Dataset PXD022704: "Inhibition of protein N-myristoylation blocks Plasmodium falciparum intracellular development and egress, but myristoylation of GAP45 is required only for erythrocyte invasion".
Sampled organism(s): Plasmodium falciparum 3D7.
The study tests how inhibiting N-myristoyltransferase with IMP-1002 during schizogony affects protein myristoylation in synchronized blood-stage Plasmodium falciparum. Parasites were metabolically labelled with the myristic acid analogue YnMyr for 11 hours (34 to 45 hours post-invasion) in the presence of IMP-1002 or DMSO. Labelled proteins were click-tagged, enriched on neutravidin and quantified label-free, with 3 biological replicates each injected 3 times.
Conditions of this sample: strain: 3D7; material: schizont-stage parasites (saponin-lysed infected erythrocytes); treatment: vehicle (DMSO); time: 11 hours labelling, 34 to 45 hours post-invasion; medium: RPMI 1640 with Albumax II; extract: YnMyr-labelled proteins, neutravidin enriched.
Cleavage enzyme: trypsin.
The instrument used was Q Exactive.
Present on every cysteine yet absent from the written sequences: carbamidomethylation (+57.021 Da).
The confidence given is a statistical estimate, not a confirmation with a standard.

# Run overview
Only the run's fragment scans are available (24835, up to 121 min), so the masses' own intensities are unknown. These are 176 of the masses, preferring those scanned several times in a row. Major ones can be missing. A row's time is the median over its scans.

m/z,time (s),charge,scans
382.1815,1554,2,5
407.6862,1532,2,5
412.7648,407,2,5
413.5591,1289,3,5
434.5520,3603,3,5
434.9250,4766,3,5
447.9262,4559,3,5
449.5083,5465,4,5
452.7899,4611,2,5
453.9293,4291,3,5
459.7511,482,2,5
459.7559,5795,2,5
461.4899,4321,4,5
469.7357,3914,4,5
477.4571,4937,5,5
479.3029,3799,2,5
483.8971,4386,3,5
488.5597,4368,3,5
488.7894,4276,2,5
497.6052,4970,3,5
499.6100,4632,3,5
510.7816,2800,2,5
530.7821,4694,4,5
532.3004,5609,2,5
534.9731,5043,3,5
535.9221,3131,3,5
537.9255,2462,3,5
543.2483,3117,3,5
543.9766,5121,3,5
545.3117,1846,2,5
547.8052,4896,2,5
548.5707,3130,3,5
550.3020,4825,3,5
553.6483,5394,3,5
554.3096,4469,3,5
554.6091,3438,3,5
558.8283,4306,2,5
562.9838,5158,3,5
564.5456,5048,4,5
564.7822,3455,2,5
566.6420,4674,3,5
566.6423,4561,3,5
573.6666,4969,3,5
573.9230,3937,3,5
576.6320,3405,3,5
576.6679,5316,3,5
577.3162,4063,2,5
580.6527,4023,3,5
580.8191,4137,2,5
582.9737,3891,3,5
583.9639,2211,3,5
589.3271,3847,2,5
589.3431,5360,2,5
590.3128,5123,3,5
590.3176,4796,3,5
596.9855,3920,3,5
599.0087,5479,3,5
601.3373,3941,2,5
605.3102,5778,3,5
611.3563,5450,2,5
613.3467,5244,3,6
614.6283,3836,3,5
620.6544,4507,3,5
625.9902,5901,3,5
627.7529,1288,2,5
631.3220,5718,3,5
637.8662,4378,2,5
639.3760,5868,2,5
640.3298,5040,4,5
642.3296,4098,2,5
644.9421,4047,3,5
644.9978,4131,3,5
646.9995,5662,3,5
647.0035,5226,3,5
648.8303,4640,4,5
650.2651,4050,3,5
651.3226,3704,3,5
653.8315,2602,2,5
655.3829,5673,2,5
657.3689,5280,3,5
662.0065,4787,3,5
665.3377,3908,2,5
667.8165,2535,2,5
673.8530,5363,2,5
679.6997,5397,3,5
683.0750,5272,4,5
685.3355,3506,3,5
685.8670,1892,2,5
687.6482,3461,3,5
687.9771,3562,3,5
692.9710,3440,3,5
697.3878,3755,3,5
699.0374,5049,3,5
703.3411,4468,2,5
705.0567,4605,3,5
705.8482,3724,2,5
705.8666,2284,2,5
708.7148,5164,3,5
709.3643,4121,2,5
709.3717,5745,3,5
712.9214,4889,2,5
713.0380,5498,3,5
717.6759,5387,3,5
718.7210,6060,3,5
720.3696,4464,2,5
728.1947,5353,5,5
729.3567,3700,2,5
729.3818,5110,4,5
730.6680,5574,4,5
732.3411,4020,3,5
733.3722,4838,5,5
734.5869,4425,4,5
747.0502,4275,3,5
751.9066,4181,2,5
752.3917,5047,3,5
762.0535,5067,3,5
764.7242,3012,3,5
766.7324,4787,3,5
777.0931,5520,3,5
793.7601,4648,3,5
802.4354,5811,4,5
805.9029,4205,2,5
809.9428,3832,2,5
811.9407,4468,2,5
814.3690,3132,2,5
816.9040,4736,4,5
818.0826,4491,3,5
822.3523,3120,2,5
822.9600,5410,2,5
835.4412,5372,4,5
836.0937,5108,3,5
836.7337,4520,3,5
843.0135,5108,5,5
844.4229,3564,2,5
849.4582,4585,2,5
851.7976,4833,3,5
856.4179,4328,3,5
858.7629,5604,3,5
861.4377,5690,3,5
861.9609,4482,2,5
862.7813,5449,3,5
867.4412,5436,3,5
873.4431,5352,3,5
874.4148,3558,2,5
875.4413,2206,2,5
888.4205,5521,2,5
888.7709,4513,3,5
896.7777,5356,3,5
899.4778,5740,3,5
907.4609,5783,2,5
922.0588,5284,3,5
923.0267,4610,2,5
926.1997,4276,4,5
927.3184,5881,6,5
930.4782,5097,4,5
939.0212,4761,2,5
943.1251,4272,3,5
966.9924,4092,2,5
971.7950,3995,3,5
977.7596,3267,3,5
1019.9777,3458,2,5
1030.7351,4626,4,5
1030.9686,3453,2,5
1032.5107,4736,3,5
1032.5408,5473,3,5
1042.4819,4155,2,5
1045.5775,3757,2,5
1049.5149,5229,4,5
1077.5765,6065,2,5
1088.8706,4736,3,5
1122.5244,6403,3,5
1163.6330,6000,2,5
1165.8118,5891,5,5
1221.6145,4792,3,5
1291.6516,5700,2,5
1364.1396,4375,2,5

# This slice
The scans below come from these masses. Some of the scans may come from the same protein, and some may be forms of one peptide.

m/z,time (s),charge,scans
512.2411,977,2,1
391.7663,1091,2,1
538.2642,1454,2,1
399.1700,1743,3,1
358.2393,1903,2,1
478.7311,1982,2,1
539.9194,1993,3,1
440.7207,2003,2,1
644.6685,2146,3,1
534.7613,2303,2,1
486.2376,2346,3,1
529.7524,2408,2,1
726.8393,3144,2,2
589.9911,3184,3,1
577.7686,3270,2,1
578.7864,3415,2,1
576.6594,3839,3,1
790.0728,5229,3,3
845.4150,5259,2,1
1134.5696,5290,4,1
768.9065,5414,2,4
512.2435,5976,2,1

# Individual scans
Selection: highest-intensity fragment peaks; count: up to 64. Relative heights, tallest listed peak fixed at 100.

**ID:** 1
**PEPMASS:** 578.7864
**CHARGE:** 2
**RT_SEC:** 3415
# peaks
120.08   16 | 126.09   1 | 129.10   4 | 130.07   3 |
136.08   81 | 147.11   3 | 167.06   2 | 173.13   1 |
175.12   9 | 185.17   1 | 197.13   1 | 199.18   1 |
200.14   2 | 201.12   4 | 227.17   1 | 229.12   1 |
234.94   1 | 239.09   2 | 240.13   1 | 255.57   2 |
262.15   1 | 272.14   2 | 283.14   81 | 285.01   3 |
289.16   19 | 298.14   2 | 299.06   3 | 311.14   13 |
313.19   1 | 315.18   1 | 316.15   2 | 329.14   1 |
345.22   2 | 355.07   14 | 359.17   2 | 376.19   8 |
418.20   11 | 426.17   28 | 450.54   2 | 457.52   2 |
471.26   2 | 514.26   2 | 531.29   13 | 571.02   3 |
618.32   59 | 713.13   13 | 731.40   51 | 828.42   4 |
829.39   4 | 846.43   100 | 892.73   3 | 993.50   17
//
Peptide: YFDLSIENR 99%
Source protein: Isocitrate dehydrogenase [NADP] (PF3D7_1345700, Q8I6T2)
Peak annotations: 175.12 y1 | 289.16 y2 | 418.20 y3 | 531.29 y4 | 618.32 y5 | 731.40 y6 | 846.43 y7 | 993.50 y8 | 311.14 b2 | 426.17 b3 | 272.14 y2-NH3 | 514.26 y4-NH3 | 828.42 y7-H2O | 283.14 a2 | 173.13 int(LS-CO) | 201.12 int(LS) | 229.12 int(DL) | 298.14 int(DLS-H2O) | 316.15 int(DLS) | 136.08 immonium Y

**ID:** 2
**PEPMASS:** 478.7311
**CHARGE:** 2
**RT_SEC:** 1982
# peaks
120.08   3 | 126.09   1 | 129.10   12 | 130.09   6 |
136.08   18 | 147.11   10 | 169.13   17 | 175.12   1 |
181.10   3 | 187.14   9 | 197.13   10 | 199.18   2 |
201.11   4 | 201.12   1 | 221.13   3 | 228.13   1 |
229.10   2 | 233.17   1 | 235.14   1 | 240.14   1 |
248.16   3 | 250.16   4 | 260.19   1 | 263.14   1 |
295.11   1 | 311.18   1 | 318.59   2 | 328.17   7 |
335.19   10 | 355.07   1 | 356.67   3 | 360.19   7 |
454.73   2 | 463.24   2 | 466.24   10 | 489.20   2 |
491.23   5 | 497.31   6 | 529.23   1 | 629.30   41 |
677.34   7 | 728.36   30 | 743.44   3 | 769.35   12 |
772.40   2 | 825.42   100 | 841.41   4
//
Peptide: MPVYMSTK 99%
Source protein: Isocitrate dehydrogenase [NADP] (PF3D7_1345700, Q8I6T2)
Peak annotations: 147.11 y1 | 248.16 y2 | 335.19 y3 | 466.24 y4 | 629.30 y5 | 728.36 y6 | 825.42 y7 | 229.10 b2 | 328.17 b3 | 491.23 b4 | 129.10 y1-H2O | 130.09 y1-NH3 | 201.11 a2 | 463.24 a4 | 169.13 int(PV-CO) | 197.13 int(PV) | 235.14 int(VY-CO) | 263.14 int(VY) | 295.11 int(YM) | 360.19 int(PVY) | 136.08 immonium Y

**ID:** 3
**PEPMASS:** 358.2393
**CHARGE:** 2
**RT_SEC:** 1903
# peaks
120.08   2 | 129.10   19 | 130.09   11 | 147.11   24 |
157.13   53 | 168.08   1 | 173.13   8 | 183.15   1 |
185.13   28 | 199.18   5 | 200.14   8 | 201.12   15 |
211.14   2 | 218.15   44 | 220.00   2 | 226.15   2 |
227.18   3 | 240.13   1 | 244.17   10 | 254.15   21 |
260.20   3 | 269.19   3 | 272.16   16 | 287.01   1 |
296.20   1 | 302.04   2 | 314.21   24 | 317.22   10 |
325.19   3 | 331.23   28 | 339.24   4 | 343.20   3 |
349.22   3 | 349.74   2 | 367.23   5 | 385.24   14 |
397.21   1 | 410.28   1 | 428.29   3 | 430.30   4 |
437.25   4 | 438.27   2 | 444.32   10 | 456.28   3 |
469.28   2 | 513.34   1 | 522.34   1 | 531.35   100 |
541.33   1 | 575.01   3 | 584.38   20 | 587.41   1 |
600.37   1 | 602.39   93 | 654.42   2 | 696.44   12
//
Peptide: LASLIAK 98%
Source protein: 60S ribosomal protein L13, putative (PF3D7_1004000, Q8IJZ7)
Peak annotations: 147.11 y1 | 218.15 y2 | 331.23 y3 | 444.32 y4 | 531.35 y5 | 602.39 y6 | 185.13 b2 | 272.16 b3 | 385.24 b4 | 129.10 y1-H2O | 130.09 y1-NH3 | 200.14 y2-H2O | 201.12 y2-NH3 | 314.21 y3-NH3 | 513.34 y5-H2O | 584.38 y6-H2O | 254.15 b3-H2O | 367.23 b4-H2O | 157.13 a2 | 244.17 a3 | 199.18 int(LI-CO) | 227.18 int(LI)

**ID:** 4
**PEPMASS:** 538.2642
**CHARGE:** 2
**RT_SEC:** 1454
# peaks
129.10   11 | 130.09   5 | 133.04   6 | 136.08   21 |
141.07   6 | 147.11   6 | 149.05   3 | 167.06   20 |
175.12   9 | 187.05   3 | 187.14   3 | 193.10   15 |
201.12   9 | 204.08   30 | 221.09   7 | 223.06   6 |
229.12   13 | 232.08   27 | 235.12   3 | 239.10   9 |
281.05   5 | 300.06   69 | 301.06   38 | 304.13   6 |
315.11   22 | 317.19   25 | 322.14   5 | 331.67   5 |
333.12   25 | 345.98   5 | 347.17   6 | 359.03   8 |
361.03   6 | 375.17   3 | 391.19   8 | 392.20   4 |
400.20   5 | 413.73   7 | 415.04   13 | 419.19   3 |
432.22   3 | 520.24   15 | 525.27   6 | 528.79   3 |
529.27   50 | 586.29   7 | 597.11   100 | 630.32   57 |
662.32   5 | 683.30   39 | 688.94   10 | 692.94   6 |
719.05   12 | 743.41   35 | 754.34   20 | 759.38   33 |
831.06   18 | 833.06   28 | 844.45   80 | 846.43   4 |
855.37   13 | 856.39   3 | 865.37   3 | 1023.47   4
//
Peptide: CATITPDAAR 99%
Source protein: Isocitrate dehydrogenase [NADP] (PF3D7_1345700, Q8I6T2)
Peak annotations: 175.12 y1 | 317.19 y3 | 432.22 y4 | 529.27 y5 | 630.32 y6 | 743.41 y7 | 844.45 y8 | 232.08 b2 | 333.12 b3 | 413.73 y8-H2O^2 | 315.11 b3-H2O | 133.04 a1 | 204.08 a2

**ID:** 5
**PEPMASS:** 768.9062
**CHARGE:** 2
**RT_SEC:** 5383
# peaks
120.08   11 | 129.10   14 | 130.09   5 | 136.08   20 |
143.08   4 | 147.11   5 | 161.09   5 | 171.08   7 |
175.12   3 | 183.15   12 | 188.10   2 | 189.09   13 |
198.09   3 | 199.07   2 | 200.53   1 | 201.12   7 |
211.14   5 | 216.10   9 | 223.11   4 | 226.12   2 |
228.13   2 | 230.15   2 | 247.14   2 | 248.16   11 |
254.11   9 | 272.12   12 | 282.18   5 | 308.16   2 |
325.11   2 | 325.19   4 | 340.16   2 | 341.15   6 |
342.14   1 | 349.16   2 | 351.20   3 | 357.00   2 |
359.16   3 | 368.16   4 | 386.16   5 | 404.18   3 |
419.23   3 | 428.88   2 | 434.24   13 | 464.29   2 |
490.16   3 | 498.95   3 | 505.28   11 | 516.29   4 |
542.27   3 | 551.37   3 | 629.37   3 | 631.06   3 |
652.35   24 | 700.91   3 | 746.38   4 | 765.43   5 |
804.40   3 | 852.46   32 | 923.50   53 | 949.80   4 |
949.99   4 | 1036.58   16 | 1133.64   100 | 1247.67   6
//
Peptide: TSTNPIASIFAWTK 99%
Source protein: Isocitrate dehydrogenase [NADP] (PF3D7_1345700, Q8I6T2)
Peak annotations: 147.11 y1 | 248.16 y2 | 434.24 y3 | 505.28 y4 | 652.35 y5 | 765.43 y6 | 852.46 y7 | 923.50 y8 | 1036.58 y9 | 1133.64 y10 | 1247.67 y11 | 189.09 b2 | 404.18 b4 | 129.10 y1-H2O | 130.09 y1-NH3 | 230.15 y2-H2O | 171.08 b2-H2O | 272.12 b3-H2O | 386.16 b4-H2O | 161.09 a2 | 183.15 int(PI-CO) | 188.10 int(TN-CO) | 198.09 int(TN-H2O) | 201.12 int(SI) | 211.14 int(PI) | 216.10 int(TN) | 282.18 int(PIA) | 325.19 int(NPI) | 629.37 int(PIASIF)

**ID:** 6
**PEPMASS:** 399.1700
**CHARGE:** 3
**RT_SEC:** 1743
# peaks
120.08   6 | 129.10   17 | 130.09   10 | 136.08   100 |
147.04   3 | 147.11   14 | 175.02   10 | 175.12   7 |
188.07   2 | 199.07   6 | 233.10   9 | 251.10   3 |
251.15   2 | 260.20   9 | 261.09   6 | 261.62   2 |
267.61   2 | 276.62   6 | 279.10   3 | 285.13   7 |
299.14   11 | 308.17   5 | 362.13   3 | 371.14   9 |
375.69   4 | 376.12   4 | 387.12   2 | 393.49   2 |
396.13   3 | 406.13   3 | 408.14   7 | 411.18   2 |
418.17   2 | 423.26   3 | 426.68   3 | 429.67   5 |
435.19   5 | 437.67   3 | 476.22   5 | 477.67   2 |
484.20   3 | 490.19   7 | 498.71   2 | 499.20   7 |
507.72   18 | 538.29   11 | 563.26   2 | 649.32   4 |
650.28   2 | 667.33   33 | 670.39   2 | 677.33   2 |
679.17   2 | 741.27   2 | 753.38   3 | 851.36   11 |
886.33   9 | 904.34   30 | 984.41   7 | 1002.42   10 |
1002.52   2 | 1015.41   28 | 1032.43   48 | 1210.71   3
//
Peptide: no reliable match

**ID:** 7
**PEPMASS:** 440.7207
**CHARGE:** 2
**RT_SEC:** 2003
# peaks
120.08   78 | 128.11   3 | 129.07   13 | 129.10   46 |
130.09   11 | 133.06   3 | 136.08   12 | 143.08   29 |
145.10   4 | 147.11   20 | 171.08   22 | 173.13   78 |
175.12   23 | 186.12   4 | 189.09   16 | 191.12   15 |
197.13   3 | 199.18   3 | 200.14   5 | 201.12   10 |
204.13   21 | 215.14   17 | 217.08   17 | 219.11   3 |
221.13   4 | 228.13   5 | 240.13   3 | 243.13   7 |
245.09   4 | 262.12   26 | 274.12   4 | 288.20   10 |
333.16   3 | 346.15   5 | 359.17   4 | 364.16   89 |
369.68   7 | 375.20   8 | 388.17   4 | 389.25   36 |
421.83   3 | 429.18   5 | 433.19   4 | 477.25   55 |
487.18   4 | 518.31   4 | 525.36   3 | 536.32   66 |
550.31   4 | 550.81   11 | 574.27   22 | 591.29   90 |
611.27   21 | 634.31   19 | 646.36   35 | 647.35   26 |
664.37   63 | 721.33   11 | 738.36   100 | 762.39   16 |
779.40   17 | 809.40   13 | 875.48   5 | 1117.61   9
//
Peptide: AAFNICGK 99%
Source protein: Isocitrate dehydrogenase [NADP] (PF3D7_1345700, Q8I6T2)
Peak annotations: 147.11 y1 | 204.13 y2 | 364.16 y3 | 477.25 y4 | 591.29 y5 | 738.36 y6 | 369.68 y6^2 | 809.40 y7 | 143.08 b2 | 129.10 y1-H2O | 130.09 y1-NH3 | 186.12 y2-H2O | 346.15 y3-H2O | 574.27 y5-NH3 | 721.33 y6-NH3 | 333.16 int(AFN) | 375.20 int(FNI) | 388.17 int(NIC)

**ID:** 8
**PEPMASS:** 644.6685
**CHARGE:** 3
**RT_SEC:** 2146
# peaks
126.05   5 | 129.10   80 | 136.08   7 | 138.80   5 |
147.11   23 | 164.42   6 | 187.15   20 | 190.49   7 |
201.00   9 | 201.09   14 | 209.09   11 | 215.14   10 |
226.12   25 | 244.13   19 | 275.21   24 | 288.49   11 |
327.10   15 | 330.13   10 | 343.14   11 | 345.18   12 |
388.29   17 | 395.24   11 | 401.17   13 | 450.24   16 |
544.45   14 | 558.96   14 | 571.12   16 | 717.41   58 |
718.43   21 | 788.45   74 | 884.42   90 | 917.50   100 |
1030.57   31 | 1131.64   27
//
Peptide: DKTNDQVTIEAAEEIKK 99%
Source protein: Isocitrate dehydrogenase [NADP] (PF3D7_1345700, Q8I6T2)
Peak annotations: 147.11 y1 | 275.21 y2 | 388.29 y3 | 717.41 y6 | 788.45 y7 | 917.50 y8 | 1030.57 y9 | 1131.64 y10 | 244.13 b2 | 345.18 b3 | 129.10 y1-H2O | 450.24 y8-H2O^2 | 226.12 b2-H2O | 343.14 b6-NH3^2 | 884.42 b8-H2O | 187.15 int(TI-CO) | 201.09 int(EA) | 215.14 int(TI) | 330.13 int(AEE) | 401.17 int(EAAE)

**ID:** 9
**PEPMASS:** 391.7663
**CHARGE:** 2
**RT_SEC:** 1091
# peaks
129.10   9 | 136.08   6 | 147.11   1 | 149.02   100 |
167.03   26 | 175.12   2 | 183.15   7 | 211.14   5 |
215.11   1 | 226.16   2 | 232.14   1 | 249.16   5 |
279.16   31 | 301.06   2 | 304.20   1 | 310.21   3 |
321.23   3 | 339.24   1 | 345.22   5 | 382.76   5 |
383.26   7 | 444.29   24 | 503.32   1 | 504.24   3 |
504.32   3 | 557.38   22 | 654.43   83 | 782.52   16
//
Peptide: KPIVIGR 99%
Source protein: Isocitrate dehydrogenase [NADP] (PF3D7_1345700, Q8I6T2)
Peak annotations: 175.12 y1 | 232.14 y2 | 345.22 y3 | 444.29 y4 | 557.38 y5 | 654.43 y6 | 226.16 b2 | 339.24 b3 | 215.11 y2-NH3 | 321.23 b3-H2O | 211.14 b4-NH3^2 | 382.76 parent-H2O^2 | 383.26 parent-NH3^2 | 782.52 parent | 310.21 int(PIV)

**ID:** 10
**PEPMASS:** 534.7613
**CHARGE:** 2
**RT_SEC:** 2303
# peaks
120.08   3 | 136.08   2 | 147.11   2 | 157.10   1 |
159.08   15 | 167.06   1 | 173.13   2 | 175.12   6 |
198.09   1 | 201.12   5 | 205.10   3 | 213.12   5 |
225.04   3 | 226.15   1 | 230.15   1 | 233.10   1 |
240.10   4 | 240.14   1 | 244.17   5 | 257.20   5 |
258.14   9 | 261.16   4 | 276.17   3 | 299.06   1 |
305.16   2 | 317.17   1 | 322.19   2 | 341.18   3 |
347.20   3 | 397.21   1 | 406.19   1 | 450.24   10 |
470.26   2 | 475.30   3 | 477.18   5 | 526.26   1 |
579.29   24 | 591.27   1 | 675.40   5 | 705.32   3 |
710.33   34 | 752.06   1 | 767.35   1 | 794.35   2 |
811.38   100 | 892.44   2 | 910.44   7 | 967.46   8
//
Peptide: TGVTMEQFR 99%
Source protein: RNA-binding protein, putative (PF3D7_1310700, Q8IEK9)
Peak annotations: 175.12 y1 | 322.19 y2 | 450.24 y3 | 579.29 y4 | 710.33 y5 | 811.38 y6 | 406.19 y6^2 | 910.44 y7 | 967.46 y8 | 159.08 b2 | 258.14 b3 | 305.16 y2-NH3 | 794.35 y6-NH3 | 892.44 y7-H2O | 240.14 b3-H2O | 341.18 b4-H2O | 230.15 a3 | 157.10 int(GV) | 173.13 int(VT-CO) | 201.12 int(VT) | 205.10 int(TM-CO) | 233.10 int(TM)

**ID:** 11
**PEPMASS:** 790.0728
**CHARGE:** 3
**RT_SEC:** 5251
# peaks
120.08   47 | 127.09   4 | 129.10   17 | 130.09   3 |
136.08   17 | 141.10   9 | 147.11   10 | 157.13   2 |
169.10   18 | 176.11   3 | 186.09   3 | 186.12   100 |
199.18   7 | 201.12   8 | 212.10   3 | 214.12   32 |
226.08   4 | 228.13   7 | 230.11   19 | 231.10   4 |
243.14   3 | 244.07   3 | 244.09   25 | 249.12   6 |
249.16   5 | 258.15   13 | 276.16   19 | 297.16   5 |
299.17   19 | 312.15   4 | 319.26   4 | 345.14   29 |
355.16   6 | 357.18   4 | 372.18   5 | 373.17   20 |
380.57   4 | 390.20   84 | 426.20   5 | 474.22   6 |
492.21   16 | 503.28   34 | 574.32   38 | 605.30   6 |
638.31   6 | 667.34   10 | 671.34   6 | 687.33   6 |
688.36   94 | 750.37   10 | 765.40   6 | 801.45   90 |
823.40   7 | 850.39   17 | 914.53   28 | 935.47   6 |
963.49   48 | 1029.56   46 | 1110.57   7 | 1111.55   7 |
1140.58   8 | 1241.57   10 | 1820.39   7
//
Peptide: NVTEKDYIFTQDLINAINEK 99%
Source protein: Isocitrate dehydrogenase [NADP] (PF3D7_1345700, Q8I6T2)
Peak annotations: 147.11 y1 | 276.16 y2 | 390.20 y3 | 503.28 y4 | 574.32 y5 | 688.36 y6 | 801.45 y7 | 914.53 y8 | 1029.56 y9 | 214.12 b2 | 687.33 b6 | 850.39 b7 | 963.49 b8 | 1111.55 b19^2 | 129.10 y1-H2O | 130.09 y1-NH3 | 258.15 y2-H2O | 372.18 y3-H2O | 373.17 y3-NH3 | 243.14 y4-H2O^2 | 671.34 y6-NH3 | 1140.58 y10-NH3 | 297.16 b3-H2O | 426.20 b4-H2O | 186.12 a2 | 186.09 int(NA) | 201.12 int(VT) | 212.10 int(TQ-H2O) | 228.13 int(IN) | 230.11 int(TQ) | 231.10 int(TE) | 244.09 int(QD) | 249.12 int(FT) | 299.17 int(INA) | 345.14 int(TQD) | 357.18 int(QDL) | 474.22 int(TEKD) | 492.21 int(FTQD) | 120.08 immonium F | 136.08 immonium Y

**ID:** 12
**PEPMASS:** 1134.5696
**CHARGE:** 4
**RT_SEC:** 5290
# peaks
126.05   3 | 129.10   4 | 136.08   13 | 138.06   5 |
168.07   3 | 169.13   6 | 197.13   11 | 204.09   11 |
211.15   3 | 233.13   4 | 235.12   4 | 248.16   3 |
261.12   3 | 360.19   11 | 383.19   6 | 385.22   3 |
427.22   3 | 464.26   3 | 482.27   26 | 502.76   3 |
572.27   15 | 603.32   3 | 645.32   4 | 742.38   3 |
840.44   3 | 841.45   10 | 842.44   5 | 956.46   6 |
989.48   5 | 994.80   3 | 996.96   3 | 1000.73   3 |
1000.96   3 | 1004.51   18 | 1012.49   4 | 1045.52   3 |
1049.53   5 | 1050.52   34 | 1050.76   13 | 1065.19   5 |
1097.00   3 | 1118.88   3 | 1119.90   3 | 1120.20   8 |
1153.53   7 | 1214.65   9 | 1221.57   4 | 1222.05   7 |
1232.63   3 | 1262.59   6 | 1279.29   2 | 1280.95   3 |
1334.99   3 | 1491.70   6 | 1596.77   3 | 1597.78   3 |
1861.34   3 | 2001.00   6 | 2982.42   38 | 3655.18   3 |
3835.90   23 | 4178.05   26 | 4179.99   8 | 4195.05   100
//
Peptide: no confident match

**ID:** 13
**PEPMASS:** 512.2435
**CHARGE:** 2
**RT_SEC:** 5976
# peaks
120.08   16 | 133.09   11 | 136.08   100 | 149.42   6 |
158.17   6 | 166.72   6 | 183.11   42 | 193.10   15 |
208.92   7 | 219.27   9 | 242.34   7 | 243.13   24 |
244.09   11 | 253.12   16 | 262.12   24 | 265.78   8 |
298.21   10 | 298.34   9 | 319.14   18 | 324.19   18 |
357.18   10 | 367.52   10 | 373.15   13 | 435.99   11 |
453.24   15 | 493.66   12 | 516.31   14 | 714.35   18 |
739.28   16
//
Peptide: [-17.0265]-QVLENFGYA 95%
Source protein: 60S ribosomal protein L13, putative (PF3D7_1004000, Q8IJZ7)
Peak annotations: 253.12 y2 | 324.19 b3 | 453.24 b4 | 714.35 b6 | 193.10 b2-H2O | 183.11 a2 | 243.13 int(LE) | 244.09 int(EN) | 262.12 int(NF) | 319.14 int(NFG) | 357.18 int(LEN) | 120.08 immonium F | 136.08 immonium Y

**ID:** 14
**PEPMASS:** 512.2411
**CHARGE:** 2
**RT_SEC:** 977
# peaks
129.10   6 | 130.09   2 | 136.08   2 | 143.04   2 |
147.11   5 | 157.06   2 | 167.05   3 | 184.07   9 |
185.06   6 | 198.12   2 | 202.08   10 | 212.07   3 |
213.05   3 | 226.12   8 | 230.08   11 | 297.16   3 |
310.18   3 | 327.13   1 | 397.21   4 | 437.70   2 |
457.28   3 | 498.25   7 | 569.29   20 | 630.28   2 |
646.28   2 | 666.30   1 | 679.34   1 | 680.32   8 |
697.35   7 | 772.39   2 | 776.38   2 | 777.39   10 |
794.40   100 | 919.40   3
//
Peptide: NDPQATSYK 99%
Source protein: Isocitrate dehydrogenase [NADP] (PF3D7_1345700, Q8I6T2)
Peak annotations: 147.11 y1 | 310.18 y2 | 397.21 y3 | 498.25 y4 | 569.29 y5 | 697.35 y6 | 794.40 y7 | 230.08 b2 | 327.13 b3 | 129.10 y1-H2O | 130.09 y1-NH3 | 679.34 y6-H2O | 680.32 y6-NH3 | 212.07 b2-H2O | 213.05 b2-NH3 | 202.08 a2 | 198.12 int(PQ-CO) | 226.12 int(PQ) | 297.16 int(PQA) | 136.08 immonium Y

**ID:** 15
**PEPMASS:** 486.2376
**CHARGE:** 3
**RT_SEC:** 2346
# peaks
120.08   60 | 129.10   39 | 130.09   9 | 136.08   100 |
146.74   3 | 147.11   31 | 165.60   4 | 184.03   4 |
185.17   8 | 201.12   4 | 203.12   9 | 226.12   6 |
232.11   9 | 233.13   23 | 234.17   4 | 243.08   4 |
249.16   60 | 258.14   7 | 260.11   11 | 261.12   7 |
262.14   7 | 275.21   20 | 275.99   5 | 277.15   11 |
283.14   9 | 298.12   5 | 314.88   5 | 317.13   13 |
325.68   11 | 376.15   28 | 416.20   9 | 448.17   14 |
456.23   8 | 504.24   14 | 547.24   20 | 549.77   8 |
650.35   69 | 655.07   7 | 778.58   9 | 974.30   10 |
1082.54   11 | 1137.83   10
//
Peptide: VCVGMPYPYDKK 99%
Source protein: 60S ribosomal protein L13, putative (PF3D7_1004000, Q8IJZ7)
Peak annotations: 147.11 y1 | 275.21 y2 | 277.15 y4^2 | 650.35 y5 | 325.68 y5^2 | 549.77 y9^2 | 260.11 b2 | 416.20 b4 | 547.24 b5 | 129.10 y1-H2O | 130.09 y1-NH3 | 232.11 a2 | 233.13 int(PY-CO) | 261.12 int(PY) | 317.13 int(CVG) | 376.15 int(PYD) | 448.17 int(CVGM) | 504.24 int(PYDK) | 136.08 immonium Y

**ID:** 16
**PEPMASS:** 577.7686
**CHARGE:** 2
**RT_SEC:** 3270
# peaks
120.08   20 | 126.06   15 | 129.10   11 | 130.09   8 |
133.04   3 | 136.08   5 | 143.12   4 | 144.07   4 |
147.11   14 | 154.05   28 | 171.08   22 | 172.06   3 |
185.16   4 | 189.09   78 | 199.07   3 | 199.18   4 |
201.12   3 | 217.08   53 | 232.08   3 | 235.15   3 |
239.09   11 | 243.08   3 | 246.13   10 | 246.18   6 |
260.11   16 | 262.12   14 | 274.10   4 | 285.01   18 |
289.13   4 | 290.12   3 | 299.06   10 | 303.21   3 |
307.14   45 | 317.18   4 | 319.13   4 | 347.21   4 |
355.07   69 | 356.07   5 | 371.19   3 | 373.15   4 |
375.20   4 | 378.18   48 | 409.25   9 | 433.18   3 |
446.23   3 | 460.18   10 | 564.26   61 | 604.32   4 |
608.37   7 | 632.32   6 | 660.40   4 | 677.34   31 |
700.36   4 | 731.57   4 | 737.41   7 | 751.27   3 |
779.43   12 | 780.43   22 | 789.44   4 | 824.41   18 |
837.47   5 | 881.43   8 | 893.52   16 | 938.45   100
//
Peptide: SEGGFLWACK 99%
Source protein: Isocitrate dehydrogenase [NADP] (PF3D7_1345700, Q8I6T2)
Peak annotations: 147.11 y1 | 307.14 y2 | 378.18 y3 | 564.26 y4 | 677.34 y5 | 824.41 y6 | 881.43 y7 | 938.45 y8 | 217.08 b2 | 274.10 b3 | 129.10 y1-H2O | 130.09 y1-NH3 | 289.13 y2-H2O | 290.12 y2-NH3 | 199.07 b2-H2O | 460.18 b5-H2O | 189.09 a2 | 232.08 int(AC) | 262.12 int(GGF) | 375.20 int(GGFL) | 133.04 immonium C(cam)

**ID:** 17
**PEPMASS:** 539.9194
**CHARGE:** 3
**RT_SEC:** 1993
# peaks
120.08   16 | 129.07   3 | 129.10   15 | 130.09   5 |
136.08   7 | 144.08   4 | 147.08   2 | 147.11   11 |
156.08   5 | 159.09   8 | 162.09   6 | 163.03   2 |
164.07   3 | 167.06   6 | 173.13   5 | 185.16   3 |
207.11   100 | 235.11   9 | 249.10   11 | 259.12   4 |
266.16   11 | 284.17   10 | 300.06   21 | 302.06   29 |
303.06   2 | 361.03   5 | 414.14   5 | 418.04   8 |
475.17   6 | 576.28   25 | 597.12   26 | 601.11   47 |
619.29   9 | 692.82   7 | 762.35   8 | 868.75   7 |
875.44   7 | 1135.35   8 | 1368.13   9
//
Peptide: SFEQHNLWYEHK 99%
Source protein: Isocitrate dehydrogenase [NADP] (PF3D7_1345700, Q8I6T2)
Peak annotations: 147.11 y1 | 284.17 y2 | 207.11 y3^2 | 576.28 y4 | 762.35 y5 | 875.44 y6 | 235.11 b2 | 129.10 y1-H2O | 130.09 y1-NH3 | 266.16 y2-H2O | 619.29 y9-NH3^2 | 475.17 b4-NH3 | 136.08 immonium Y | 159.09 immonium W

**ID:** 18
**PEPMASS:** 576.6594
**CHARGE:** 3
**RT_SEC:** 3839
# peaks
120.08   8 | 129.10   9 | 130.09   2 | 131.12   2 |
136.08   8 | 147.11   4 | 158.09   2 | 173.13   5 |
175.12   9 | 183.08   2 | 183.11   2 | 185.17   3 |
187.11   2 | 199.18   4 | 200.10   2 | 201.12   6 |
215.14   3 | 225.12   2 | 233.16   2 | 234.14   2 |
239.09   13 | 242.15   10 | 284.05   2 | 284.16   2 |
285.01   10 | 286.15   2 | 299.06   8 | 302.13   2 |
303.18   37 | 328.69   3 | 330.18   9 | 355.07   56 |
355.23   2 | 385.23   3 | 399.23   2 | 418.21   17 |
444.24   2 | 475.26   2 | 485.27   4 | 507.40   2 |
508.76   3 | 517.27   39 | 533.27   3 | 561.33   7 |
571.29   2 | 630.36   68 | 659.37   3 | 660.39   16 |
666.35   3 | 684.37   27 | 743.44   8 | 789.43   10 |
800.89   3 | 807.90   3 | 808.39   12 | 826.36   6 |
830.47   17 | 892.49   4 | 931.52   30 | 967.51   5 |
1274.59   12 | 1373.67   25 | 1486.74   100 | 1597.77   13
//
Peptide: AQKENLITSIIVDAGR 99%
Source protein: peptidyl-tRNA hydrolase (PF3D7_0407200, Q9U0L4)
Peak annotations: 175.12 y1 | 303.18 y3 | 418.21 y4 | 517.27 y5 | 630.36 y6 | 743.44 y7 | 830.47 y8 | 931.52 y9 | 200.10 b2 | 571.29 b5 | 286.15 b5^2 | 684.37 b6 | 399.23 b7^2 | 158.09 y1-NH3 | 183.08 b2-NH3 | 666.35 b6-H2O | 967.51 b9-H2O | 485.27 int(KENL)

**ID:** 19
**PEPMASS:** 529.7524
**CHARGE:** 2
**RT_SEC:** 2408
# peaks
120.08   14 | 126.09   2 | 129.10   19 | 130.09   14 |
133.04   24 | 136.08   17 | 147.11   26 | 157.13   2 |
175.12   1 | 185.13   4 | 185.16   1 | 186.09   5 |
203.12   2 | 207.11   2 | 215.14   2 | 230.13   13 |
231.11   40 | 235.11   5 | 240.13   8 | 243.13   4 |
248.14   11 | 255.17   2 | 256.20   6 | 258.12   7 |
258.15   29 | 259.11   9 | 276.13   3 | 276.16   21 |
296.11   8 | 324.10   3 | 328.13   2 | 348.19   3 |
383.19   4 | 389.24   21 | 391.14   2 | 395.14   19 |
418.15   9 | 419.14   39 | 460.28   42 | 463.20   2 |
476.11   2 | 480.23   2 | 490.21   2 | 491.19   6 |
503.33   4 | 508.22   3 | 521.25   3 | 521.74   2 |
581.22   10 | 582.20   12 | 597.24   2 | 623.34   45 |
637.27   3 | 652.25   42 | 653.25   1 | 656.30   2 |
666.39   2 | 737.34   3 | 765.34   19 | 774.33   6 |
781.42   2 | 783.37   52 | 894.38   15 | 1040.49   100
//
Peptide: QFCYALEK 99%
Source protein: Isocitrate dehydrogenase [NADP] (PF3D7_1345700, Q8I6T2)
Peak annotations: 147.11 y1 | 276.16 y2 | 389.24 y3 | 460.28 y4 | 623.34 y5 | 783.37 y6 | 276.13 b2 | 129.10 y1-H2O | 130.09 y1-NH3 | 258.15 y2-H2O | 383.19 y6-H2O^2 | 258.12 b2-H2O | 259.11 b2-NH3 | 418.15 b3-H2O | 419.14 b3-NH3 | 581.22 b4-H2O | 582.20 b4-NH3 | 652.25 b5-H2O | 765.34 b6-H2O | 894.38 b7-H2O | 248.14 a2 | 157.13 int(AL-CO) | 185.13 int(AL) | 207.11 int(YA-CO) | 215.14 int(LE-CO) | 235.11 int(YA) | 243.13 int(LE) | 296.11 int(CY-CO) | 324.10 int(CY) | 348.19 int(YAL) | 395.14 int(CYA) | 508.22 int(CYAL) | 133.04 immonium C(cam) | 136.08 immonium Y

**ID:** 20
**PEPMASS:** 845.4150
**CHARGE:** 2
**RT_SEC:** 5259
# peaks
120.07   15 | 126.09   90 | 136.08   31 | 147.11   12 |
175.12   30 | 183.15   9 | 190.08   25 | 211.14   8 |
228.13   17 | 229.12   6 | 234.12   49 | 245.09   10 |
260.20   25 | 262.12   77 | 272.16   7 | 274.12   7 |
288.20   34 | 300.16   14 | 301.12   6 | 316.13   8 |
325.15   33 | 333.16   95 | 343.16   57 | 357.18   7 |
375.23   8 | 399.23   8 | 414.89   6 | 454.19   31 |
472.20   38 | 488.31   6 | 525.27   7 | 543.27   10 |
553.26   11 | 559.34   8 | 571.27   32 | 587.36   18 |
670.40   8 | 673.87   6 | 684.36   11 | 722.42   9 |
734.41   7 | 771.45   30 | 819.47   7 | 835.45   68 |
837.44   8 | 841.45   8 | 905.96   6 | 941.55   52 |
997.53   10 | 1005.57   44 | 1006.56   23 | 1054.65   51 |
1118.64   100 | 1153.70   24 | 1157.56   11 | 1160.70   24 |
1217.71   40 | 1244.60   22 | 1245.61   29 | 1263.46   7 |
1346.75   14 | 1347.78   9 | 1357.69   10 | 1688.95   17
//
Peptide: NFALSCFQYALDLK 99%
Source protein: Isocitrate dehydrogenase [NADP] (PF3D7_1345700, Q8I6T2)
Peak annotations: 147.11 y1 | 260.20 y2 | 375.23 y3 | 488.31 y4 | 559.34 y5 | 722.42 y6 | 997.53 y8 | 1157.56 y9 | 1244.60 y10 | 1357.69 y11 | 262.12 b2 | 333.16 b3 | 245.09 b2-NH3 | 316.13 b3-NH3 | 234.12 a2 | 272.16 int(ALS) | 300.16 int(ALD) | 136.08 immonium Y

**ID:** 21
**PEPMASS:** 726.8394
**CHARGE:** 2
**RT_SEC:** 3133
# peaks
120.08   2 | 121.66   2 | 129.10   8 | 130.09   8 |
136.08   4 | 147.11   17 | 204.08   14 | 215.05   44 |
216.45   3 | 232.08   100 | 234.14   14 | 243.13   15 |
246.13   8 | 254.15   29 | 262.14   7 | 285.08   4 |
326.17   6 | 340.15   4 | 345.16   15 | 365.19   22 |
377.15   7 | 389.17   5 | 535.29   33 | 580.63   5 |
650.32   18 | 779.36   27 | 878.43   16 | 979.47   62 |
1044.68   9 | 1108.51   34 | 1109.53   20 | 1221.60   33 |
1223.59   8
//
Peptide: ACIETVEDGLMSK 99%
Source protein: Isocitrate dehydrogenase [NADP] (PF3D7_1345700, Q8I6T2)
Peak annotations: 147.11 y1 | 234.14 y2 | 365.19 y3 | 535.29 y5 | 650.32 y6 | 779.36 y7 | 878.43 y8 | 979.47 y9 | 1108.51 y10 | 1221.60 y11 | 232.08 b2 | 345.16 b3 | 129.10 y1-H2O | 130.09 y1-NH3 | 204.08 a2 | 243.13 int(IE)

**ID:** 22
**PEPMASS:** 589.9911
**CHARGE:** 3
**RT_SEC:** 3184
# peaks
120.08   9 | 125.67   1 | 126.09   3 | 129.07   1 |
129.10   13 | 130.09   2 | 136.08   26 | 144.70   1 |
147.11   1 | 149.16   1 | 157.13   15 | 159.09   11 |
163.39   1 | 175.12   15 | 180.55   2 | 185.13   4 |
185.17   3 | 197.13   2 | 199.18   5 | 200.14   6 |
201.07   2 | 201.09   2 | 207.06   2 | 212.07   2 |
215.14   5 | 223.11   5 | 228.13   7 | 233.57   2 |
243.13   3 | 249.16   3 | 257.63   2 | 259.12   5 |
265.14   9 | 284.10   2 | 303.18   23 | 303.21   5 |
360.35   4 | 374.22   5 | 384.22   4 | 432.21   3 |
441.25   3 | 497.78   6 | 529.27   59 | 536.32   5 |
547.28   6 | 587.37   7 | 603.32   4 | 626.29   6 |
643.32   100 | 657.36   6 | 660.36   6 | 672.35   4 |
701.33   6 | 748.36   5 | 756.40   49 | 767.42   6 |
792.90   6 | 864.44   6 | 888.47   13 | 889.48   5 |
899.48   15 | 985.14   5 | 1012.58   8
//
Peptide: EIKTEALNLINPEQR 99%
Source protein: 60S ribosomal protein L13, putative (PF3D7_1004000, Q8IJZ7)
Peak annotations: 175.12 y1 | 303.18 y2 | 432.21 y3 | 529.27 y4 | 265.14 y4^2 | 643.32 y5 | 756.40 y6 | 243.13 b2 | 672.35 b6 | 899.48 b8 | 1012.58 b9 | 626.29 y5-NH3 | 228.13 b4-NH3^2 | 767.42 b7-H2O | 384.22 b7-H2O^2 | 441.25 b8-H2O^2 | 497.78 b9-H2O^2 | 660.36 b12-NH3^2 | 215.14 a2 | 157.13 int(AL-CO) | 185.13 int(AL)

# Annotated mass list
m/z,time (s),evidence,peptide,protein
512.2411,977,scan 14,NDPQATSYK,Isocitrate dehydrogenase [NADP] (Q8I6T2)
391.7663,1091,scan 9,KPIVIGR,Isocitrate dehydrogenase [NADP] (Q8I6T2)
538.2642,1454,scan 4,CATITPDAAR,Isocitrate dehydrogenase [NADP] (Q8I6T2)
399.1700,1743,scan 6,unknown,-
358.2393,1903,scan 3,LASLIAK,"60S ribosomal protein L13, putative (Q8IJZ7)"
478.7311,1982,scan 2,MPVYMSTK,Isocitrate dehydrogenase [NADP] (Q8I6T2)
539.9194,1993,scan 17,SFEQHNLWYEHK,Isocitrate dehydrogenase [NADP] (Q8I6T2)
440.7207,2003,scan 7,AAFNICGK,Isocitrate dehydrogenase [NADP] (Q8I6T2)
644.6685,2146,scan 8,DKTNDQVTIEAAEEIKK,Isocitrate dehydrogenase [NADP] (Q8I6T2)
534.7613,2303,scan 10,TGVTMEQFR,"RNA-binding protein, putative (Q8IEK9)"
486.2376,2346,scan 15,VCVGMPYPYDKK,"60S ribosomal protein L13, putative (Q8IJZ7)"
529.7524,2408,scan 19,QFCYALEK,Isocitrate dehydrogenase [NADP] (Q8I6T2)
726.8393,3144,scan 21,ACIETVEDGLMSK,Isocitrate dehydrogenase [NADP] (Q8I6T2)
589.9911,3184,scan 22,EIKTEALNLINPEQR,"60S ribosomal protein L13, putative (Q8IJZ7)"
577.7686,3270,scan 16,SEGGFLWACK,Isocitrate dehydrogenase [NADP] (Q8I6T2)
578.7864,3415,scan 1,YFDLSIENR,Isocitrate dehydrogenase [NADP] (Q8I6T2)
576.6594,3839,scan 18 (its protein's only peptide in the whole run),AQKENLITSIIVDAGR,peptidyl-tRNA hydrolase (Q9U0L4) (rests on one peptide)
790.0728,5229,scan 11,NVTEKDYIFTQDLINAINEK,Isocitrate dehydrogenase [NADP] (Q8I6T2)
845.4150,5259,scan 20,NFALSCFQYALDLK,Isocitrate dehydrogenase [NADP] (Q8I6T2)
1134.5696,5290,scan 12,unknown,-
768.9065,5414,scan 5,TSTNPIASIFAWTK,Isocitrate dehydrogenase [NADP] (Q8I6T2)
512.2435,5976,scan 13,[-17.0265]-QVLENFGYA,"60S ribosomal protein L13, putative (Q8IJZ7)"

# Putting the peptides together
- Scans 1, 2, 4, 5, 7, 8, 9, 11, 14, 16, 17, 19, 20 and 21: 14 peptides of Isocitrate dehydrogenase [NADP] (PF3D7_1345700, Q8I6T2). These scans cover residues 25-32, 70-95, 102-111, 155-161, 219-240, 266-277, 289-298, 353-366, 382-402, 413-432 and 444-452 of its 468 residues.
- Scans 3, 13, 15 and 22: 4 peptides of 60S ribosomal protein L13, putative (PF3D7_1004000, Q8IJZ7). These scans cover residues 18-24, 103-114 and 179-202 of its 202 residues.